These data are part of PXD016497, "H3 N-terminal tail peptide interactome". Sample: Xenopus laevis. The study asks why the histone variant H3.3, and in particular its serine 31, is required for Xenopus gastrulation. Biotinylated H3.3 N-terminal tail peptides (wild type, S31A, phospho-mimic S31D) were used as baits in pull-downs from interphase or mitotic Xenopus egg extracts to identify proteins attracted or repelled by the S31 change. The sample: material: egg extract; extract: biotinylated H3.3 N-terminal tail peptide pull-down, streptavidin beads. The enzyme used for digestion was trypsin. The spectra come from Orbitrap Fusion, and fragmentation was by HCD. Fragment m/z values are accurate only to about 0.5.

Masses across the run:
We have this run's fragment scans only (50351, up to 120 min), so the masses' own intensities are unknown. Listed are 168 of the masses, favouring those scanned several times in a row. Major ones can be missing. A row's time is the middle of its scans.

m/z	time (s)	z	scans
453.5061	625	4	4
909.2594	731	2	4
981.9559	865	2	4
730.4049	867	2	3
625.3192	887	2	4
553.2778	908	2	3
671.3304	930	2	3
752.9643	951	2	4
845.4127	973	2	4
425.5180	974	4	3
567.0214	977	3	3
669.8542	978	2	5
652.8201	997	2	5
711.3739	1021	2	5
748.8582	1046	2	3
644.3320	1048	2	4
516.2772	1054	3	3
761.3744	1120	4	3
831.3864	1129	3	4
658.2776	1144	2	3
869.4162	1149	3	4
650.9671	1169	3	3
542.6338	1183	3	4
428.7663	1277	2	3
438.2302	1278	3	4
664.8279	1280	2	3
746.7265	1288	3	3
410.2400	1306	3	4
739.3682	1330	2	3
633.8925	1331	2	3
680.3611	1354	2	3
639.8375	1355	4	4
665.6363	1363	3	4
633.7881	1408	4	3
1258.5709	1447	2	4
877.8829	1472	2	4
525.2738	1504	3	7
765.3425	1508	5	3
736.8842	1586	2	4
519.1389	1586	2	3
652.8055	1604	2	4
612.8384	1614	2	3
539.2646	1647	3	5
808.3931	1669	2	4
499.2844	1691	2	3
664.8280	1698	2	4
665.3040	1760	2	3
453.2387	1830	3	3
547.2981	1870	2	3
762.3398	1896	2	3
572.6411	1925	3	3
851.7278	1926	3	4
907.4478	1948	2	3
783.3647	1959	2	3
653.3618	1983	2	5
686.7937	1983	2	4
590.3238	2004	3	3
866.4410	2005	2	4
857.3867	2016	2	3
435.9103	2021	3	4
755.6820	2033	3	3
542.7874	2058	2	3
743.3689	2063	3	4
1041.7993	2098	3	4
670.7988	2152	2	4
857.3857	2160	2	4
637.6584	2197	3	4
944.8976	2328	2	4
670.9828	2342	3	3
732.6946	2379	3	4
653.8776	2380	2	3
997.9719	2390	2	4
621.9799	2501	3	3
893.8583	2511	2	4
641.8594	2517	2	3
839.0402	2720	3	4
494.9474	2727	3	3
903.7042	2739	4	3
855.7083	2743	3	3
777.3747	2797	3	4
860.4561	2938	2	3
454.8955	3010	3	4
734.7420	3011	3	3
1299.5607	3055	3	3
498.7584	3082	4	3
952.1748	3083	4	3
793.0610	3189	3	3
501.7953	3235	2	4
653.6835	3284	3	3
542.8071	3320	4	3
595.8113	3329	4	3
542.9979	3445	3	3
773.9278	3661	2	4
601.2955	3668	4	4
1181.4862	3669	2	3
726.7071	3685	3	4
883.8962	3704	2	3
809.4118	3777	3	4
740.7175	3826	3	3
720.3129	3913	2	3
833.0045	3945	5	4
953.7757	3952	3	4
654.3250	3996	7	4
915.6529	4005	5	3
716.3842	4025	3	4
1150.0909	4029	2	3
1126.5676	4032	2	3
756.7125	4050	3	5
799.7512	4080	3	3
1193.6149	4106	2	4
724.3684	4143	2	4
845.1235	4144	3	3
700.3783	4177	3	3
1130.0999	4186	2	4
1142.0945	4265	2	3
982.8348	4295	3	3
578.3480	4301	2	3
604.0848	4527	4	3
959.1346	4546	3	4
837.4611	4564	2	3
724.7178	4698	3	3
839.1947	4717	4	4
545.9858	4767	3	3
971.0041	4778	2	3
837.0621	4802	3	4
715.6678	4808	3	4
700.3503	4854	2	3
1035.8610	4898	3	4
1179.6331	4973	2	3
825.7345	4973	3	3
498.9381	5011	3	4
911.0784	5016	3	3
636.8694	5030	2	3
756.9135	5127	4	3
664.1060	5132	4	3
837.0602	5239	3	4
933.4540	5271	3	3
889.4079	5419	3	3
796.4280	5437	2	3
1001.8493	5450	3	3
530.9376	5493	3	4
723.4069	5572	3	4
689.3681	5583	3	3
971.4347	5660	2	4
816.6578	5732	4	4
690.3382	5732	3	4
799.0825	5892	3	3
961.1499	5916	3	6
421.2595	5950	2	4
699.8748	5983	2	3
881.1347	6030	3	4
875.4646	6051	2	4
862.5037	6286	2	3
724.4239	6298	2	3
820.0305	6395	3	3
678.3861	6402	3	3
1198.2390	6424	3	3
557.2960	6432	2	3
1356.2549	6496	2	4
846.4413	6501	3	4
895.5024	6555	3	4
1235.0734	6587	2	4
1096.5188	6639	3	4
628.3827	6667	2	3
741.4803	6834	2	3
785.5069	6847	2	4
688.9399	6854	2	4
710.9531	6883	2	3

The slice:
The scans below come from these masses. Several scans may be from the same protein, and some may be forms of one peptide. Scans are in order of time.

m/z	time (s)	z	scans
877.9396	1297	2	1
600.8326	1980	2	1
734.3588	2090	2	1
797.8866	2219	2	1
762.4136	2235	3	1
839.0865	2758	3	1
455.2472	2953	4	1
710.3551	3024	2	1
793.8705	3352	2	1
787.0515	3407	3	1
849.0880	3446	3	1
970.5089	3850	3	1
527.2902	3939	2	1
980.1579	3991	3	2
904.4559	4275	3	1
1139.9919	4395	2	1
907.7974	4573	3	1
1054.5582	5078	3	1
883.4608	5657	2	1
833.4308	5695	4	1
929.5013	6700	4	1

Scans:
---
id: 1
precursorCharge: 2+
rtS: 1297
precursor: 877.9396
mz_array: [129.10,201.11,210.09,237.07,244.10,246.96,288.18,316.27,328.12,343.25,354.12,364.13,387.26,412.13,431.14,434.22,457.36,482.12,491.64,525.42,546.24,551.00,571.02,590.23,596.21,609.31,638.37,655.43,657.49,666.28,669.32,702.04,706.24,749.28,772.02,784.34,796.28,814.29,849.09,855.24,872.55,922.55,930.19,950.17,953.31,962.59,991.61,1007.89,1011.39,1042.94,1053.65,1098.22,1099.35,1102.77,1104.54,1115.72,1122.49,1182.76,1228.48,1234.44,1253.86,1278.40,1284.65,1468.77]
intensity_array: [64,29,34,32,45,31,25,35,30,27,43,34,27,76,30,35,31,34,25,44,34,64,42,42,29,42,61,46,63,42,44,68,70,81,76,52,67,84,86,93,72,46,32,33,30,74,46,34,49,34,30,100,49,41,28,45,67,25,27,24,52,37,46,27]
Potential peptides: not identified

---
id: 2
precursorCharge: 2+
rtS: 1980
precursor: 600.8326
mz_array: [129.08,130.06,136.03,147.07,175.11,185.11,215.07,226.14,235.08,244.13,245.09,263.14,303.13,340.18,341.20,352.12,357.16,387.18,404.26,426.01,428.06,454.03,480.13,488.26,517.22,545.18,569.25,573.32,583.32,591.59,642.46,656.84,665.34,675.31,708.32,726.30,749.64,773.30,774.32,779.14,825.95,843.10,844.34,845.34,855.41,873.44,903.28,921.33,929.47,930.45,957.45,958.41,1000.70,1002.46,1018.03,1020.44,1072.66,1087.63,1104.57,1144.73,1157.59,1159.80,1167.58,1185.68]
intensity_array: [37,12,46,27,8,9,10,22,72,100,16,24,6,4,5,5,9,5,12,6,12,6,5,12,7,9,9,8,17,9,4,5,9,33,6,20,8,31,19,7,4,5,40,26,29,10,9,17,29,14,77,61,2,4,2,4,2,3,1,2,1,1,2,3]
Potential peptides:
1. (+42.01)-ASTSRIDALPK (0.99)
From: Transcription initiation factor IIB (gtf2b, P29054)
Fragment annotation:
129.08  y1-H2O
147.07  y1
226.14  y2-H2O
244.13  y2
263.14  y5-H2O^2
340.18  y3-NH3
357.16  y3
387.18  b7^2
517.22  a5
545.18  b5
591.59  precursor-H2O^2
773.30  b7
774.32  b7 13C
844.34  b8
845.34  b8 13C
929.47  a9
957.45  b9
1087.63  y10

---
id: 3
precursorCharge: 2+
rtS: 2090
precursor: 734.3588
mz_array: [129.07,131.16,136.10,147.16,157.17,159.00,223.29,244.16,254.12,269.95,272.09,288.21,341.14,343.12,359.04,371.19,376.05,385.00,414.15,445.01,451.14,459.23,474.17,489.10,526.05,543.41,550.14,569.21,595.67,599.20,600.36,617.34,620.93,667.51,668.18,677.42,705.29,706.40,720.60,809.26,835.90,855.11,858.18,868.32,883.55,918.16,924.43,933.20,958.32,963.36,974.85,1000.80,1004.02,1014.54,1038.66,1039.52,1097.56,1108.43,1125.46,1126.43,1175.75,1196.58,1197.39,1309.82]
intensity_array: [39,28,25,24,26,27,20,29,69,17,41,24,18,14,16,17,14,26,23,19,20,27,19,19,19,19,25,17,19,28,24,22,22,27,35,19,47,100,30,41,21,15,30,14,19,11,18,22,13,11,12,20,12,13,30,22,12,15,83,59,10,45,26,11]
Potential peptides:
1. GTLASNDSGDVYLR (0.99)
From: Vesicle transport protein USE1 (use1.L, Q2NLA4)
Fragment annotation:
131.16  a2
136.10  Y immonium
157.17  y1-H2O
159.00  b2
244.16  a3
254.12  b3-H2O
272.09  b3
288.21  y2
343.12  b4
451.14  y3
526.05  b6-H2O
550.14  y4
809.26  y7
918.16  b10
924.43  y8
1038.66  y9
1039.52  y9 13C
1108.43  y10-NH3
1125.46  y10
1126.43  y10 13C
1196.58  y11
1197.39  y11 13C
1309.82  y12

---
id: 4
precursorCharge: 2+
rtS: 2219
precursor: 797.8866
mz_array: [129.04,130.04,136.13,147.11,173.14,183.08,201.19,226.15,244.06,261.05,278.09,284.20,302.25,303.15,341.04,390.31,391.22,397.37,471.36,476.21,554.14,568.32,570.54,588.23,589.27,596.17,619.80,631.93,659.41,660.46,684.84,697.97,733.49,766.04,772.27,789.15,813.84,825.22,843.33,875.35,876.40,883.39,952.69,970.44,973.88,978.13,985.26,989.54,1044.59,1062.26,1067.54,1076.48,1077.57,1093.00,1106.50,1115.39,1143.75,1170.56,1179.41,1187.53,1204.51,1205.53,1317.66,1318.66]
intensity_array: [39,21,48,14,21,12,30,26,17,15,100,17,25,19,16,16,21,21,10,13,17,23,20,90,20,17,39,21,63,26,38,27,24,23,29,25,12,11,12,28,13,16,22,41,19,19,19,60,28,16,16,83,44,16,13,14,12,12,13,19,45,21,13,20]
Potential peptides:
1. YNIQSNCIAPTAGSR (0.99)
From: Peroxisomal multifunctional enzyme type 2 (hsd17b4.L, Q6GMC3)
Fragment annotation:
244.06  y2-H2O
261.05  b2-NH3
278.09  b2
390.31  y4
391.22  b3
588.23  y6
659.41  y7 or y13^2
772.27  y8
875.35  y9
876.40  y9 13C
989.54  y10
1076.48  y11
1077.57  y11 13C
1187.53  b11-H2O or y12-NH3
1204.51  y12
1317.66  y13

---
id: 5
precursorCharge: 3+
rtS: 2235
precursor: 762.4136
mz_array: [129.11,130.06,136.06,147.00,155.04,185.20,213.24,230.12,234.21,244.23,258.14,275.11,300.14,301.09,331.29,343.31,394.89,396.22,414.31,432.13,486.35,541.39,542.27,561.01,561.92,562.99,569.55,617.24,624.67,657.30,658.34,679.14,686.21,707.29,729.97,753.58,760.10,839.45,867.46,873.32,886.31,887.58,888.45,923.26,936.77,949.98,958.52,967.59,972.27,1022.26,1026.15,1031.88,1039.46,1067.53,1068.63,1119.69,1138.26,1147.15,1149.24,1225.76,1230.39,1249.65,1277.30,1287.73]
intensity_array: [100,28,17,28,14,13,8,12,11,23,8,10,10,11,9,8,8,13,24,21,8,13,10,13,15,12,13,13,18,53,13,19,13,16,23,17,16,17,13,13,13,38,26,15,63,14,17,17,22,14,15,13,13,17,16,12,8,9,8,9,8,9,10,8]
Potential peptides:
1. KTIAPPTATRT(+79.97)PEAQTPLLAK (0.30)
2. KTIAPPT(+79.97)ATRTPEAQTPLLAK (0.25)
3. KTIAPPTATRTPEAQT(+79.97)PLLAK (0.25)
4. KTIAPPTAT(+79.97)RTPEAQTPLLAK (0.10)
Positional isomers that this scan does not fully resolve.
From: Treacher Collins-Franceschetti syndrome 1 S homeolog isoform X1 (tcof1.S, A0A8J0UYA2)
Fragment annotation for the leading candidate:
129.11  y1-H2O
147.00  y1
230.12  b2
331.29  y3
343.31  b3
396.22  b4-H2O
414.31  b4
541.39  y5
561.01  b11-H3PO4^2
624.67  y11^2 or y17^3
657.30  b19-H3PO4^3
686.21  y19^3
729.97  precursor-H3PO4^3
753.58  y13^2
839.45  y15^2
873.32  b16^2
887.58  y17-H3PO4^2 or y16^2
923.26  y18-H3PO4^2
936.77  y17^2
972.27  y18^2
1067.53  y10
1287.73  a12

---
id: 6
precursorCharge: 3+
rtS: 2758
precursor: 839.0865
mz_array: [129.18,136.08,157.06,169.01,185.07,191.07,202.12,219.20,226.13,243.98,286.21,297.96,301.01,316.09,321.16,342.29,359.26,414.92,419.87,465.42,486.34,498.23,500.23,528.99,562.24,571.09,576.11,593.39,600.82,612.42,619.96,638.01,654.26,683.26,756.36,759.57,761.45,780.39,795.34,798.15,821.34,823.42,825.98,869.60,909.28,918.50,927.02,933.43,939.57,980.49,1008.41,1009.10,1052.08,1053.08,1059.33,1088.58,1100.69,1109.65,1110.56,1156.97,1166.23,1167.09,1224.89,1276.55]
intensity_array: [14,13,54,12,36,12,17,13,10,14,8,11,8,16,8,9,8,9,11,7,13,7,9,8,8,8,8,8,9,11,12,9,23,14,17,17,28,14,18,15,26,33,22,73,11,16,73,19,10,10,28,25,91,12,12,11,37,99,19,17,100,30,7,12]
Potential peptides:
1. AILDSYDSELTPTEHSPQLSRR (0.99)
From: Mitotic spindle assembly checkpoint protein MAD1 (mad1l1.L, A0A8J1LRU7)
Fragment annotation:
136.08  Y immonium
157.06  a2 or y1-H2O
185.07  b2
321.16  y5-H2O^2
500.23  b5
654.26  y11^2
756.36  y6
759.57  b14-H2O^2
761.45  y13^2
825.98  y14^2
869.60  y15^2
927.02  y16^2
980.49  y8
1008.41  y17^2
1052.08  y18^2
1100.69  y19-H2O^2
1109.65  y9 or y19^2
1166.23  y20^2

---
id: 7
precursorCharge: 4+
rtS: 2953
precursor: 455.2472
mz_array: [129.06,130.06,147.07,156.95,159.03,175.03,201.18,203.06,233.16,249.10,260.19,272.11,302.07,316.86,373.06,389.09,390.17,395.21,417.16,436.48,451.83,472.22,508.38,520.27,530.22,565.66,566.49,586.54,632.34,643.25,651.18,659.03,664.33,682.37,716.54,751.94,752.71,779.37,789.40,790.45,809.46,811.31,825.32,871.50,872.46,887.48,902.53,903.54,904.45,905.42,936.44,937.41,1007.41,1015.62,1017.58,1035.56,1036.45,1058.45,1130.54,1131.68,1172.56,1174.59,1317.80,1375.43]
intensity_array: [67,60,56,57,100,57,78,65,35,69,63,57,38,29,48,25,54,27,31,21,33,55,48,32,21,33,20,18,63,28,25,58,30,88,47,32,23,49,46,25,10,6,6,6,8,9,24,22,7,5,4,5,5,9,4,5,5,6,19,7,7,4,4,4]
Potential peptides:
1. ISDADWDIIHRVHLK (0.99)
From: Peroxisomal multifunctional enzyme type 2 (hsd17b4.L, Q6GMC3)
Fragment annotation:
129.06  y1-H2O
147.07  y1
159.03  W immonium
201.18  b2
260.19  y2
395.21  y6^2
451.83  y7^2
508.38  y8^2
520.27  b13^3
565.66  y9^2
659.03  y10^2
716.54  y11^2
751.94  y12^2
789.40  y6
790.45  y6 13C
809.46  y13^2
902.53  y7
1015.62  y8
1130.54  y9
1131.68  y9 13C

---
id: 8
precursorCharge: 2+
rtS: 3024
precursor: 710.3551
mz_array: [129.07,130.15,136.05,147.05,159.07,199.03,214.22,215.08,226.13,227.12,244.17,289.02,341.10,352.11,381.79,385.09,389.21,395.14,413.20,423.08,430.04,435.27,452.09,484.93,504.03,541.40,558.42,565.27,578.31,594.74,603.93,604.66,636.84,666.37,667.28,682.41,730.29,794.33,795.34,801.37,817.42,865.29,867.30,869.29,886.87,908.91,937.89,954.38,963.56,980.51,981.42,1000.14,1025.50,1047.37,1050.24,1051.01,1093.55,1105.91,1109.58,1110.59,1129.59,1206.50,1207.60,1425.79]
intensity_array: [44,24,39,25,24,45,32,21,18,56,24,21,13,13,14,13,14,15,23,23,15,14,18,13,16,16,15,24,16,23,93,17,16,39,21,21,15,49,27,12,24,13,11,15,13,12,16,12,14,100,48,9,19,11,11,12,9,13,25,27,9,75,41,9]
Potential peptides:
1. VNPEWQTLYGGR (0.99)
From: Transcription termination factor 2 (ttf2.S, A0A8J0UIA0)
Fragment annotation:
136.05  Y immonium
159.07  W immonium
214.22  b2
289.02  y3
435.27  y4-NH3
452.09  y4
565.27  y5
603.93  y10^2
666.37  y6
667.28  y6 13C
794.33  y7
795.34  y7 13C
980.51  y8
981.42  y8 13C
1109.58  y9
1206.50  y10
1207.60  y10 13C

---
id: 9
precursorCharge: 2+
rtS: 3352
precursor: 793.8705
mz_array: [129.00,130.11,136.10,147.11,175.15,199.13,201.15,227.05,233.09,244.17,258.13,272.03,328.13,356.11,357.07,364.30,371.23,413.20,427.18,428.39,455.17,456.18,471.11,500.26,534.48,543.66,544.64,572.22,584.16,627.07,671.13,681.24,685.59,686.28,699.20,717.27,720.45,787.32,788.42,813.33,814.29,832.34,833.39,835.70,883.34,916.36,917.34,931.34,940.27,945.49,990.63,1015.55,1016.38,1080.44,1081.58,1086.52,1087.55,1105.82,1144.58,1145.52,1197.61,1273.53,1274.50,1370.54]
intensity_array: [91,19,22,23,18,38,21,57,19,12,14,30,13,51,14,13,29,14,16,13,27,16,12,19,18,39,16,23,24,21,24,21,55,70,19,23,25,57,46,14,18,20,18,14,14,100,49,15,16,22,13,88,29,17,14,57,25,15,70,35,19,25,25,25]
Potential peptides:
1. TDPEEVETWEVPR (0.99)
From: Velo1 (velo1.L, Q7T226)
Fragment annotation:
175.15  y1
199.13  b2-H2O
272.03  y2
371.23  y3
500.26  y4
572.22  b5
671.13  b6
685.59  y11^2
686.28  y5
787.32  y6
883.34  b8-H2O
916.36  y7
917.34  y7 13C
1015.55  y8
1016.38  y8 13C
1144.58  y9
1145.52  y9 13C
1273.53  y10
1274.50  y10 13C
1370.54  y11

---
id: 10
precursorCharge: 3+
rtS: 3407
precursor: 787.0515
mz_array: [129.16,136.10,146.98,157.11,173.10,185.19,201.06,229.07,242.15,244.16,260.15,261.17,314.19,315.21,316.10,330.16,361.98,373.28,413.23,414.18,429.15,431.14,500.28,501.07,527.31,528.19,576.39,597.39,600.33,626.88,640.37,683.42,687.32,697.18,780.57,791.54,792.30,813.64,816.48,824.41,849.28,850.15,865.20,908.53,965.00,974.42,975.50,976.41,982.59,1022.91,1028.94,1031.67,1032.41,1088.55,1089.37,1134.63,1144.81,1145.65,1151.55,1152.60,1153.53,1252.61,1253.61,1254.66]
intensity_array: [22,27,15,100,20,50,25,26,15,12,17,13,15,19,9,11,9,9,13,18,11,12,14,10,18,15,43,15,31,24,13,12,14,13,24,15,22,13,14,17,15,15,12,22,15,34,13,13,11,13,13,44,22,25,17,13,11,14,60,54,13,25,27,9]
Compared with scan 6, the neutral mass is about 156.11 Da lighter. Shared peaks include scan 6's b2 and b5. Shifted by that mass, divided by the ion's charge: that scan's y6 to 600.33 (y5 here), y8 to 824.41 (y7 here), y11^2 to 576.39 (y10^2 here), y13^2 to 683.42 (y12^2 here), y15^2 to 791.54 (y14^2 here).
Potential peptides:
1. AILDSYDSELTPTEHSPQLSR (0.99)
From: Mitotic spindle assembly checkpoint protein MAD1 (mad1l1.L, A0A8J1LRU7)
Fragment annotation:
136.10  Y immonium
157.11  a2 or y1-H2O
185.19  b2
244.16  y2-H2O
413.23  b4
500.28  b5
576.39  y10^2
600.33  y5
626.88  y11^2
683.42  y12^2
687.32  y6
791.54  y14^2
824.41  y7
849.28  y15^2
865.20  b8
974.42  y17^2
976.41  b9-H2O
1031.67  y18^2
1144.81  y20^2
1151.55  y10
1152.60  y10 13C
1252.61  y11

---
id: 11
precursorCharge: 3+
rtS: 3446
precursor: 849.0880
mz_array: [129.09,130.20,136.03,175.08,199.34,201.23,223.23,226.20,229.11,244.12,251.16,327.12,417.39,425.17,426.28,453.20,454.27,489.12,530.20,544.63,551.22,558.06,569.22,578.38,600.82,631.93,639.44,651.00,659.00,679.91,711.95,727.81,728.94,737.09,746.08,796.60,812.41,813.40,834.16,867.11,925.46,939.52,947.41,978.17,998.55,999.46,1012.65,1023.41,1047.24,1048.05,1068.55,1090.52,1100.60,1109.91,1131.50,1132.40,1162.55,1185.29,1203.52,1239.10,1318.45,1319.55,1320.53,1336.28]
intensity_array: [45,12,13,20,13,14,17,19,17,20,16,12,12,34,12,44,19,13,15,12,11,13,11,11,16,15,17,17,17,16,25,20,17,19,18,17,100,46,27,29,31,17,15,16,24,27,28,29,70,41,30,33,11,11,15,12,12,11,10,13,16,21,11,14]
Potential peptides:
1. AMLHPYFDDLDKSSLPANQIRN (0.90)
From: Cyclin-dependent kinase 1-B (cdk1-b, P24033)
Fragment annotation:
136.03  Y immonium
175.08  a2
425.17  a4
453.20  b4
530.20  y4
651.00  b11-H2O^2
812.41  y7
813.40  y7 13C
925.46  y8
947.41  a8
998.55  y17^2
999.46  b18-H2O^2
1012.65  y9
1047.24  y18^2
1090.52  b9
1203.52  b10
1318.45  b11

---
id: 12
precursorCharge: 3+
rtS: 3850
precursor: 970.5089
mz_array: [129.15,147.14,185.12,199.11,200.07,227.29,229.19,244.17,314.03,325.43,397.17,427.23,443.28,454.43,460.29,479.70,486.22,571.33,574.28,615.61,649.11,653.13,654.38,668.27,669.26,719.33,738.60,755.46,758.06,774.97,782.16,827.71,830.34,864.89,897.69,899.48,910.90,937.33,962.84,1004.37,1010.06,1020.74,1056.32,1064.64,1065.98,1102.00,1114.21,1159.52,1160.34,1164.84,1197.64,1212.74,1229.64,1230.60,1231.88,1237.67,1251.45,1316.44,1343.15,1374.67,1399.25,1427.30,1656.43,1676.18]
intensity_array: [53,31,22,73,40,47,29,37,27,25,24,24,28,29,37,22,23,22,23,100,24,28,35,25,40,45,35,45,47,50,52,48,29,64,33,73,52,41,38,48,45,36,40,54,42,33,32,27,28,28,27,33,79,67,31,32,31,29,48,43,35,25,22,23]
Potential peptides:
1. ILEGGAQIPDKLEATGSPQSSQELAELK (0.90)
From: a variant or close relative of Mitotic spindle assembly checkpoint protein MAD1 (mad1l1.L, A0A8J1LRU7)
Fragment annotation:
147.14  y1
199.11  a2
227.29  b2
443.28  y4-NH3
460.29  y4
669.26  b7
830.34  y7
1004.37  y9
1064.64  y20^2
1229.64  y11
1230.60  y11 13C
1316.44  y12

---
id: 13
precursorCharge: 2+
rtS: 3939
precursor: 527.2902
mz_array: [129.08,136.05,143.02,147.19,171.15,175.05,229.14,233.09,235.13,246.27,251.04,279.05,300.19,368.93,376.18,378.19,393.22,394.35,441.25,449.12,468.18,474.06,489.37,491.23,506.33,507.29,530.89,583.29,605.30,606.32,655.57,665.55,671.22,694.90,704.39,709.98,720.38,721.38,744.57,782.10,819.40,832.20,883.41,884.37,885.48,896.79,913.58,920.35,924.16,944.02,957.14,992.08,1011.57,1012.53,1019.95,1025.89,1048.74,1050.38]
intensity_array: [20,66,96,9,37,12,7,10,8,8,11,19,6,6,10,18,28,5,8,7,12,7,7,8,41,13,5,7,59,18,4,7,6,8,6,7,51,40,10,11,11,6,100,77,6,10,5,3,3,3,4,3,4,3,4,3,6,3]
Potential peptides:
1. AVYDVIFAR (0.99)
From: Transcription termination factor 2 (ttf2.S, A0A8J0UIA0)
Fragment annotation:
136.05  Y immonium
143.02  a2
171.15  b2
175.05  y1
229.14  y2-NH3
246.27  y2
376.18  y3-NH3
393.22  y3
394.35  y3 13C
449.12  b4
506.33  y4
507.29  y4 13C
605.30  y5
606.32  y5 13C
720.38  y6
883.41  y7

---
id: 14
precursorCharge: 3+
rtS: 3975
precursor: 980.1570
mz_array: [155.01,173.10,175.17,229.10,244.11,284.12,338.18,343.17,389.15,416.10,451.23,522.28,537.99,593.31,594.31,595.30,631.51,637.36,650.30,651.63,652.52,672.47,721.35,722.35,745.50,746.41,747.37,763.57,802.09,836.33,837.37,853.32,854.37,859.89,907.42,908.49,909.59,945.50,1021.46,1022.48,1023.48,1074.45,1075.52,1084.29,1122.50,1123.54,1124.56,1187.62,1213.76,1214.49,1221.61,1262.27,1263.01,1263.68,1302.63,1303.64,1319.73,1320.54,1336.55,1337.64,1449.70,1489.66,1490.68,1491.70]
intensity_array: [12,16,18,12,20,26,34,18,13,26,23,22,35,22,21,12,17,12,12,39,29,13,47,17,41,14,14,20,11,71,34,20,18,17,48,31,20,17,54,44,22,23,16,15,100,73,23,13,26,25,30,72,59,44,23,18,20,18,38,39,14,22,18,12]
Potential peptides:
1. ATENPPSRPPDVVEIDVTNADQAALYR (0.99)
From: Peroxisomal multifunctional enzyme type 2 (hsd17b4.L, Q6GMC3)
Fragment annotation:
155.01  b2-H2O
173.10  b2
175.17  y1
284.12  b3-H2O
338.18  y2
416.10  b4
451.23  y3
522.28  y4
593.31  y5
631.51  b12^2
721.35  y6
722.35  y6 13C
745.50  b14^2
802.09  b15^2
836.33  y7
837.37  y7 13C
853.32  b8
859.89  b16^2
907.42  y8
908.49  y8 13C
1021.46  y9
1022.48  y9 13C
1122.50  y10
1123.54  y10 13C
1213.76  y22^2
1221.61  y11
1262.27  y23^2
1336.55  y12
1337.64  y12 13C
1449.70  y13
1489.66  b14
1490.68  b14 13C

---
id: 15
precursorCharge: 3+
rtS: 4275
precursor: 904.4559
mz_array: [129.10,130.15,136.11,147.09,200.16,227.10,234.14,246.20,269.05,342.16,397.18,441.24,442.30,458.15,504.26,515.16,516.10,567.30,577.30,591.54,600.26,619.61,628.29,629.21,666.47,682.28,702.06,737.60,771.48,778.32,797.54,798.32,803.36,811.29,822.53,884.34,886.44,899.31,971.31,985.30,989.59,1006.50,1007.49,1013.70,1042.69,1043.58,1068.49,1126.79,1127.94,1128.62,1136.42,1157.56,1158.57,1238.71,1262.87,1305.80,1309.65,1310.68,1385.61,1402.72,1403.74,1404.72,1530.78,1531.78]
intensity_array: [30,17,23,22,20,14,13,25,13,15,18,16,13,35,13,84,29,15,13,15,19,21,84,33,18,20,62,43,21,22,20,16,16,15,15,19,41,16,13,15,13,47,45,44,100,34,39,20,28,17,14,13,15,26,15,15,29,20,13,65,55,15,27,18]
Potential peptides:
1. (+42.01)-MFHGIPASANIGAPGNKPELYEEVK (0.99)
From: a variant or close relative of Vacuolar protein sorting-associated protein 28 homolog (vps28.S, Q7T0W4)
Fragment annotation:
129.10  y1-H2O
136.11  Y immonium
147.09  y1
246.20  y2
458.15  b3
504.26  y4
515.16  b4
516.10  b4 13C
591.54  b11^2
600.26  a5
628.29  b5
629.21  b5 13C
702.06  y12^2
737.60  y13^2
778.32  b7-H2O
822.53  y15^2
1006.50  y8
1042.69  y20^2
1068.49  b10
1127.94  y22^2
1238.71  b12
1305.80  y11
1309.65  b13
1310.68  b13 13C
1402.72  y12
1403.74  y12 13C
1530.78  y14
1531.78  y14 13C

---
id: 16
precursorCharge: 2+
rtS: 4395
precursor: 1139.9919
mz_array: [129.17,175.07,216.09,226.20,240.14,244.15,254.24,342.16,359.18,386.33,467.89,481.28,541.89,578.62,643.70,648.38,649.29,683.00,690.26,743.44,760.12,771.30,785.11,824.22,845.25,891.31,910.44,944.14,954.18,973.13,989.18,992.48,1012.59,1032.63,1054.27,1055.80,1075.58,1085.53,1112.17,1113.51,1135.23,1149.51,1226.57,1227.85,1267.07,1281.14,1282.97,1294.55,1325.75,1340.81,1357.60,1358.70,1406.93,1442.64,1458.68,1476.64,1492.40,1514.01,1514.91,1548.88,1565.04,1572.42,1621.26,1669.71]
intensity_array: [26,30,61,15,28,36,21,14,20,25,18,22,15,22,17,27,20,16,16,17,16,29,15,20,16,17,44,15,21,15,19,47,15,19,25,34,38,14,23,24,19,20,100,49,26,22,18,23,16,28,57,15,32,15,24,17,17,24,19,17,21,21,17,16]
Potential peptides:
1. SQMGSSDQTMSFTNEAMSALR (0.99)
From: Mitotic spindle assembly checkpoint protein MAD1 (mad1l1.L, A0A8J1LRU7)
Fragment annotation:
175.07  y1
216.09  b2
342.16  y3-NH3
359.18  y3
648.38  y6
891.31  y8
992.48  y9
1032.63  y19^2
1226.57  y11
1357.60  y12
1358.70  y12 13C
1458.68  y13

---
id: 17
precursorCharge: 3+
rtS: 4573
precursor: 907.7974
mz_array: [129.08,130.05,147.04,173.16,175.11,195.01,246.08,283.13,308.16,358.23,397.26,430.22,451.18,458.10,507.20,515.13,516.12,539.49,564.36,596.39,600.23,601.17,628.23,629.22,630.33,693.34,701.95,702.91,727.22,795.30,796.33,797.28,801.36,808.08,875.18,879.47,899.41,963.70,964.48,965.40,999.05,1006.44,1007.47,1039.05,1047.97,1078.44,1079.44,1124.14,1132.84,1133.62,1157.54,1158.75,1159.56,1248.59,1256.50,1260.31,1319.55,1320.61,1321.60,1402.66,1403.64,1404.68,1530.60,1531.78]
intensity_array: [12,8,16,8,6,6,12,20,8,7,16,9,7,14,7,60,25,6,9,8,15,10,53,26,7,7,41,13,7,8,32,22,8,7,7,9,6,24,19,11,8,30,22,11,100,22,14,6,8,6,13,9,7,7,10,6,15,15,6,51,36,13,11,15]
Potential peptides:
1. (+42.01)-MFHGIPAPANIGAPGNKPELYEEVK (0.99)
From: Vacuolar protein sorting-associated protein 28 homolog (vps28.S, Q7T0W4)
Fragment annotation:
129.08  y1-H2O
147.04  y1
246.08  y2
358.23  y3-NH3
430.22  a3
458.10  b3
515.13  b4
516.12  b4 13C
596.39  b11^2
600.23  a5
628.23  b5
629.22  b5 13C
701.95  y12^2
796.33  b7
801.36  y23^3
879.47  y16^2
963.70  y18^2
999.05  y19^2
1006.44  y8
1007.47  y8 13C
1047.97  y20^2
1078.44  b10
1079.44  b10 13C
1132.84  y22^2
1319.55  b13
1320.61  b13 13C
1402.66  y12
1403.64  y12 13C
1530.60  y14

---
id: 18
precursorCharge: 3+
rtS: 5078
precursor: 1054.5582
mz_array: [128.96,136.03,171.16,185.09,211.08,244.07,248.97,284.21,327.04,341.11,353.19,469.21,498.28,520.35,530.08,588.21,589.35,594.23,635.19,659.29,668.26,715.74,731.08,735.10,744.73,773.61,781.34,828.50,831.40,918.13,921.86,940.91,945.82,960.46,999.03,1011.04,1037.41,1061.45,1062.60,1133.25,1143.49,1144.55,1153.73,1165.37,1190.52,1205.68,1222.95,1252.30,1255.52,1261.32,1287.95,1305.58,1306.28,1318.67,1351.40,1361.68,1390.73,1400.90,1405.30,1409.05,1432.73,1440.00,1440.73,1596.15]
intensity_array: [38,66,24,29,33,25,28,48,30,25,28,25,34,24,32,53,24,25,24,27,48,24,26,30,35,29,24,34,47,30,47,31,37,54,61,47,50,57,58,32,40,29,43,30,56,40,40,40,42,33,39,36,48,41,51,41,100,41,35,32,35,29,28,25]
Potential peptides:
1. LGLVGLSNTLAIEGTKYNIQSNCIAPTAGSR (0.90)
From: Peroxisomal multifunctional enzyme type 2 (hsd17b4.L, Q6GMC3)
Fragment annotation:
136.03  Y immonium
171.16  b2
244.07  y2-H2O
284.21  b3
520.35  b11^2
588.21  y6
589.35  y6 13C
659.29  y7
940.91  y18^2
960.46  y28^3
1252.30  b24^2
1287.95  b25^2
1305.58  y25^2
1361.68  y26^2
1440.00  y28^2 or b15

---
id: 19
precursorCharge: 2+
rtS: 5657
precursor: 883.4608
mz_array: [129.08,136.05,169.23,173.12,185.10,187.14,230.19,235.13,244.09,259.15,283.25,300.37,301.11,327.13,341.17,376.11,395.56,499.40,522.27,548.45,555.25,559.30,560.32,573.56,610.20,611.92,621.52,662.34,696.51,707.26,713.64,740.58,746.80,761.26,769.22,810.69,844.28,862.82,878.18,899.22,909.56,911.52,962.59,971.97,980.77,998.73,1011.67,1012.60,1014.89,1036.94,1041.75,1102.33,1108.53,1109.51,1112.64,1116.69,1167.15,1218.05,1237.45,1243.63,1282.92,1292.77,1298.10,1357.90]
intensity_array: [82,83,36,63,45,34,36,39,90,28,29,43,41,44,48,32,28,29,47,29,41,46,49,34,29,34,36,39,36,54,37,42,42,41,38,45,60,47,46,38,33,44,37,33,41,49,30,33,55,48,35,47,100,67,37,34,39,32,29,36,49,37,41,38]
Potential peptides: not identified

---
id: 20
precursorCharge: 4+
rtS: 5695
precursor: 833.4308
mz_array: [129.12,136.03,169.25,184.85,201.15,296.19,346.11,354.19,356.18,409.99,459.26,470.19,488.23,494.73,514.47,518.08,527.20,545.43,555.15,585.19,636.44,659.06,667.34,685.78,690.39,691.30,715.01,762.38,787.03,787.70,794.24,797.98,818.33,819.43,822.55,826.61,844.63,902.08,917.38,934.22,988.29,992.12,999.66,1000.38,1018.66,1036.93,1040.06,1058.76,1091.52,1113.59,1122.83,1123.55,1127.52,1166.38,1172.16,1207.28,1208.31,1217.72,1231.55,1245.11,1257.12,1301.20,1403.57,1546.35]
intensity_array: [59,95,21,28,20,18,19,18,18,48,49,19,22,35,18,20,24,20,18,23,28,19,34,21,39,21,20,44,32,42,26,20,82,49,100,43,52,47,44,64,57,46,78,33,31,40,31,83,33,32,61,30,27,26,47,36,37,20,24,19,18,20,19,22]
Potential peptides:
1. RLEAGYQVAVETEQIGQNILENLSQDREK (0.99)
From: VTI1A protein (VTI1A, Q7SYQ2)
Fragment annotation:
129.12  a1 or y1-H2O
136.03  Y immonium
346.11  b6^2
409.99  b7^2
459.26  b8^2
470.19  b4
494.73  b9^2
527.20  b5
690.39  b6
691.30  b6 13C
762.38  y6
787.70  b14^2
818.33  b7
819.43  b7 13C
822.55  y14^2
844.63  b15^2
917.38  b8
988.29  b9
1122.83  y19^2
1172.16  y20^2
1231.55  y10
1257.12  y22^2

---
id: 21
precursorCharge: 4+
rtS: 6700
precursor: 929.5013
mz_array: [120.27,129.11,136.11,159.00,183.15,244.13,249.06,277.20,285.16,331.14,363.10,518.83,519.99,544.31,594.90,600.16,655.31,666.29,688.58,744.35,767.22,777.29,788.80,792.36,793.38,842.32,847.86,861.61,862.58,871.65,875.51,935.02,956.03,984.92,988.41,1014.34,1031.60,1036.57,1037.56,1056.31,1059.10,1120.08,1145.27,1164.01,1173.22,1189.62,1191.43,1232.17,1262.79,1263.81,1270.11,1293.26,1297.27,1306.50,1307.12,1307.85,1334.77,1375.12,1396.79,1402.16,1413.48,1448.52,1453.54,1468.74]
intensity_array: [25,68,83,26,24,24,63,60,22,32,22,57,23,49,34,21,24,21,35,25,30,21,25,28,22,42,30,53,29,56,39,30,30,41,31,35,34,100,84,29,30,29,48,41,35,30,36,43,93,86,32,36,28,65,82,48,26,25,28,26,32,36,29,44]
Potential peptides: no reliable match

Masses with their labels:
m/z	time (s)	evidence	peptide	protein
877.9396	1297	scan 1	no label	-
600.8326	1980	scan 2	(+42.01)-ASTSRIDALPK	gtf2b
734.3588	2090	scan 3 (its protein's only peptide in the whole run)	GTLASNDSGDVYLR	use1.L (rests on one peptide)
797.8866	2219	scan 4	YNIQSNCIAPTAGSR	hsd17b4.L
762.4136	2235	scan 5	KTIAPPTATRT(+79.97)PEAQTPLLAK (site uncertain)	tcof1.S
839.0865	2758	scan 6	AILDSYDSELTPTEHSPQLSRR	mad1l1.L
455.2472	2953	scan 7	ISDADWDIIHRVHLK	hsd17b4.L
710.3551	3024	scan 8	VNPEWQTLYGGR	ttf2.S
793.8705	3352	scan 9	TDPEEVETWEVPR	velo1.L
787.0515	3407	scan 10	AILDSYDSELTPTEHSPQLSR	mad1l1.L
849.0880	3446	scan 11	AMLHPYFDDLDKSSLPANQIRN	cdk1-b
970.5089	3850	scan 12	ILEGGAQIPDKLEATGSPQSSQELAELK	a variant or close relative of mad1l1.L
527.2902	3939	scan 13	AVYDVIFAR	ttf2.S
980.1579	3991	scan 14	ATENPPSRPPDVVEIDVTNADQAALYR	hsd17b4.L
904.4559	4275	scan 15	(+42.01)-MFHGIPASANIGAPGNKPELYEEVK	a variant or close relative of vps28.S
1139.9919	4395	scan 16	SQMGSSDQTMSFTNEAMSALR	mad1l1.L
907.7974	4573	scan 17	(+42.01)-MFHGIPAPANIGAPGNKPELYEEVK	vps28.S
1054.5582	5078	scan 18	LGLVGLSNTLAIEGTKYNIQSNCIAPTAGSR	hsd17b4.L
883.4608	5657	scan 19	no label	-
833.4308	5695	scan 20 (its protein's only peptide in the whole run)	RLEAGYQVAVETEQIGQNILENLSQDREK	VTI1A (rests on one peptide)
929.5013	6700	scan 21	no label	-

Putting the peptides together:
- Scans 4, 7, 14 and 18: 4 peptides of Peroxisomal multifunctional enzyme type 2 (hsd17b4.L, Q6GMC3). These scans cover residues 112-126, 170-200 and 483-509 of its 741 residues.
- Scans 6, 10, 12 and 16: 4 peptides of Mitotic spindle assembly checkpoint protein MAD1 (mad1l1.L, A0A8J1LRU7) or of its close relatives.
- Scans 8 and 13: 2 peptides of Transcription termination factor 2 (ttf2.S, A0A8J0UIA0). These scans cover residues 539-550 and 878-886 of its 1188 residues.
- Scans 15 and 17: 2 peptides of Vacuolar protein sorting-associated protein 28 homolog (vps28.S, Q7T0W4) or of its close relatives.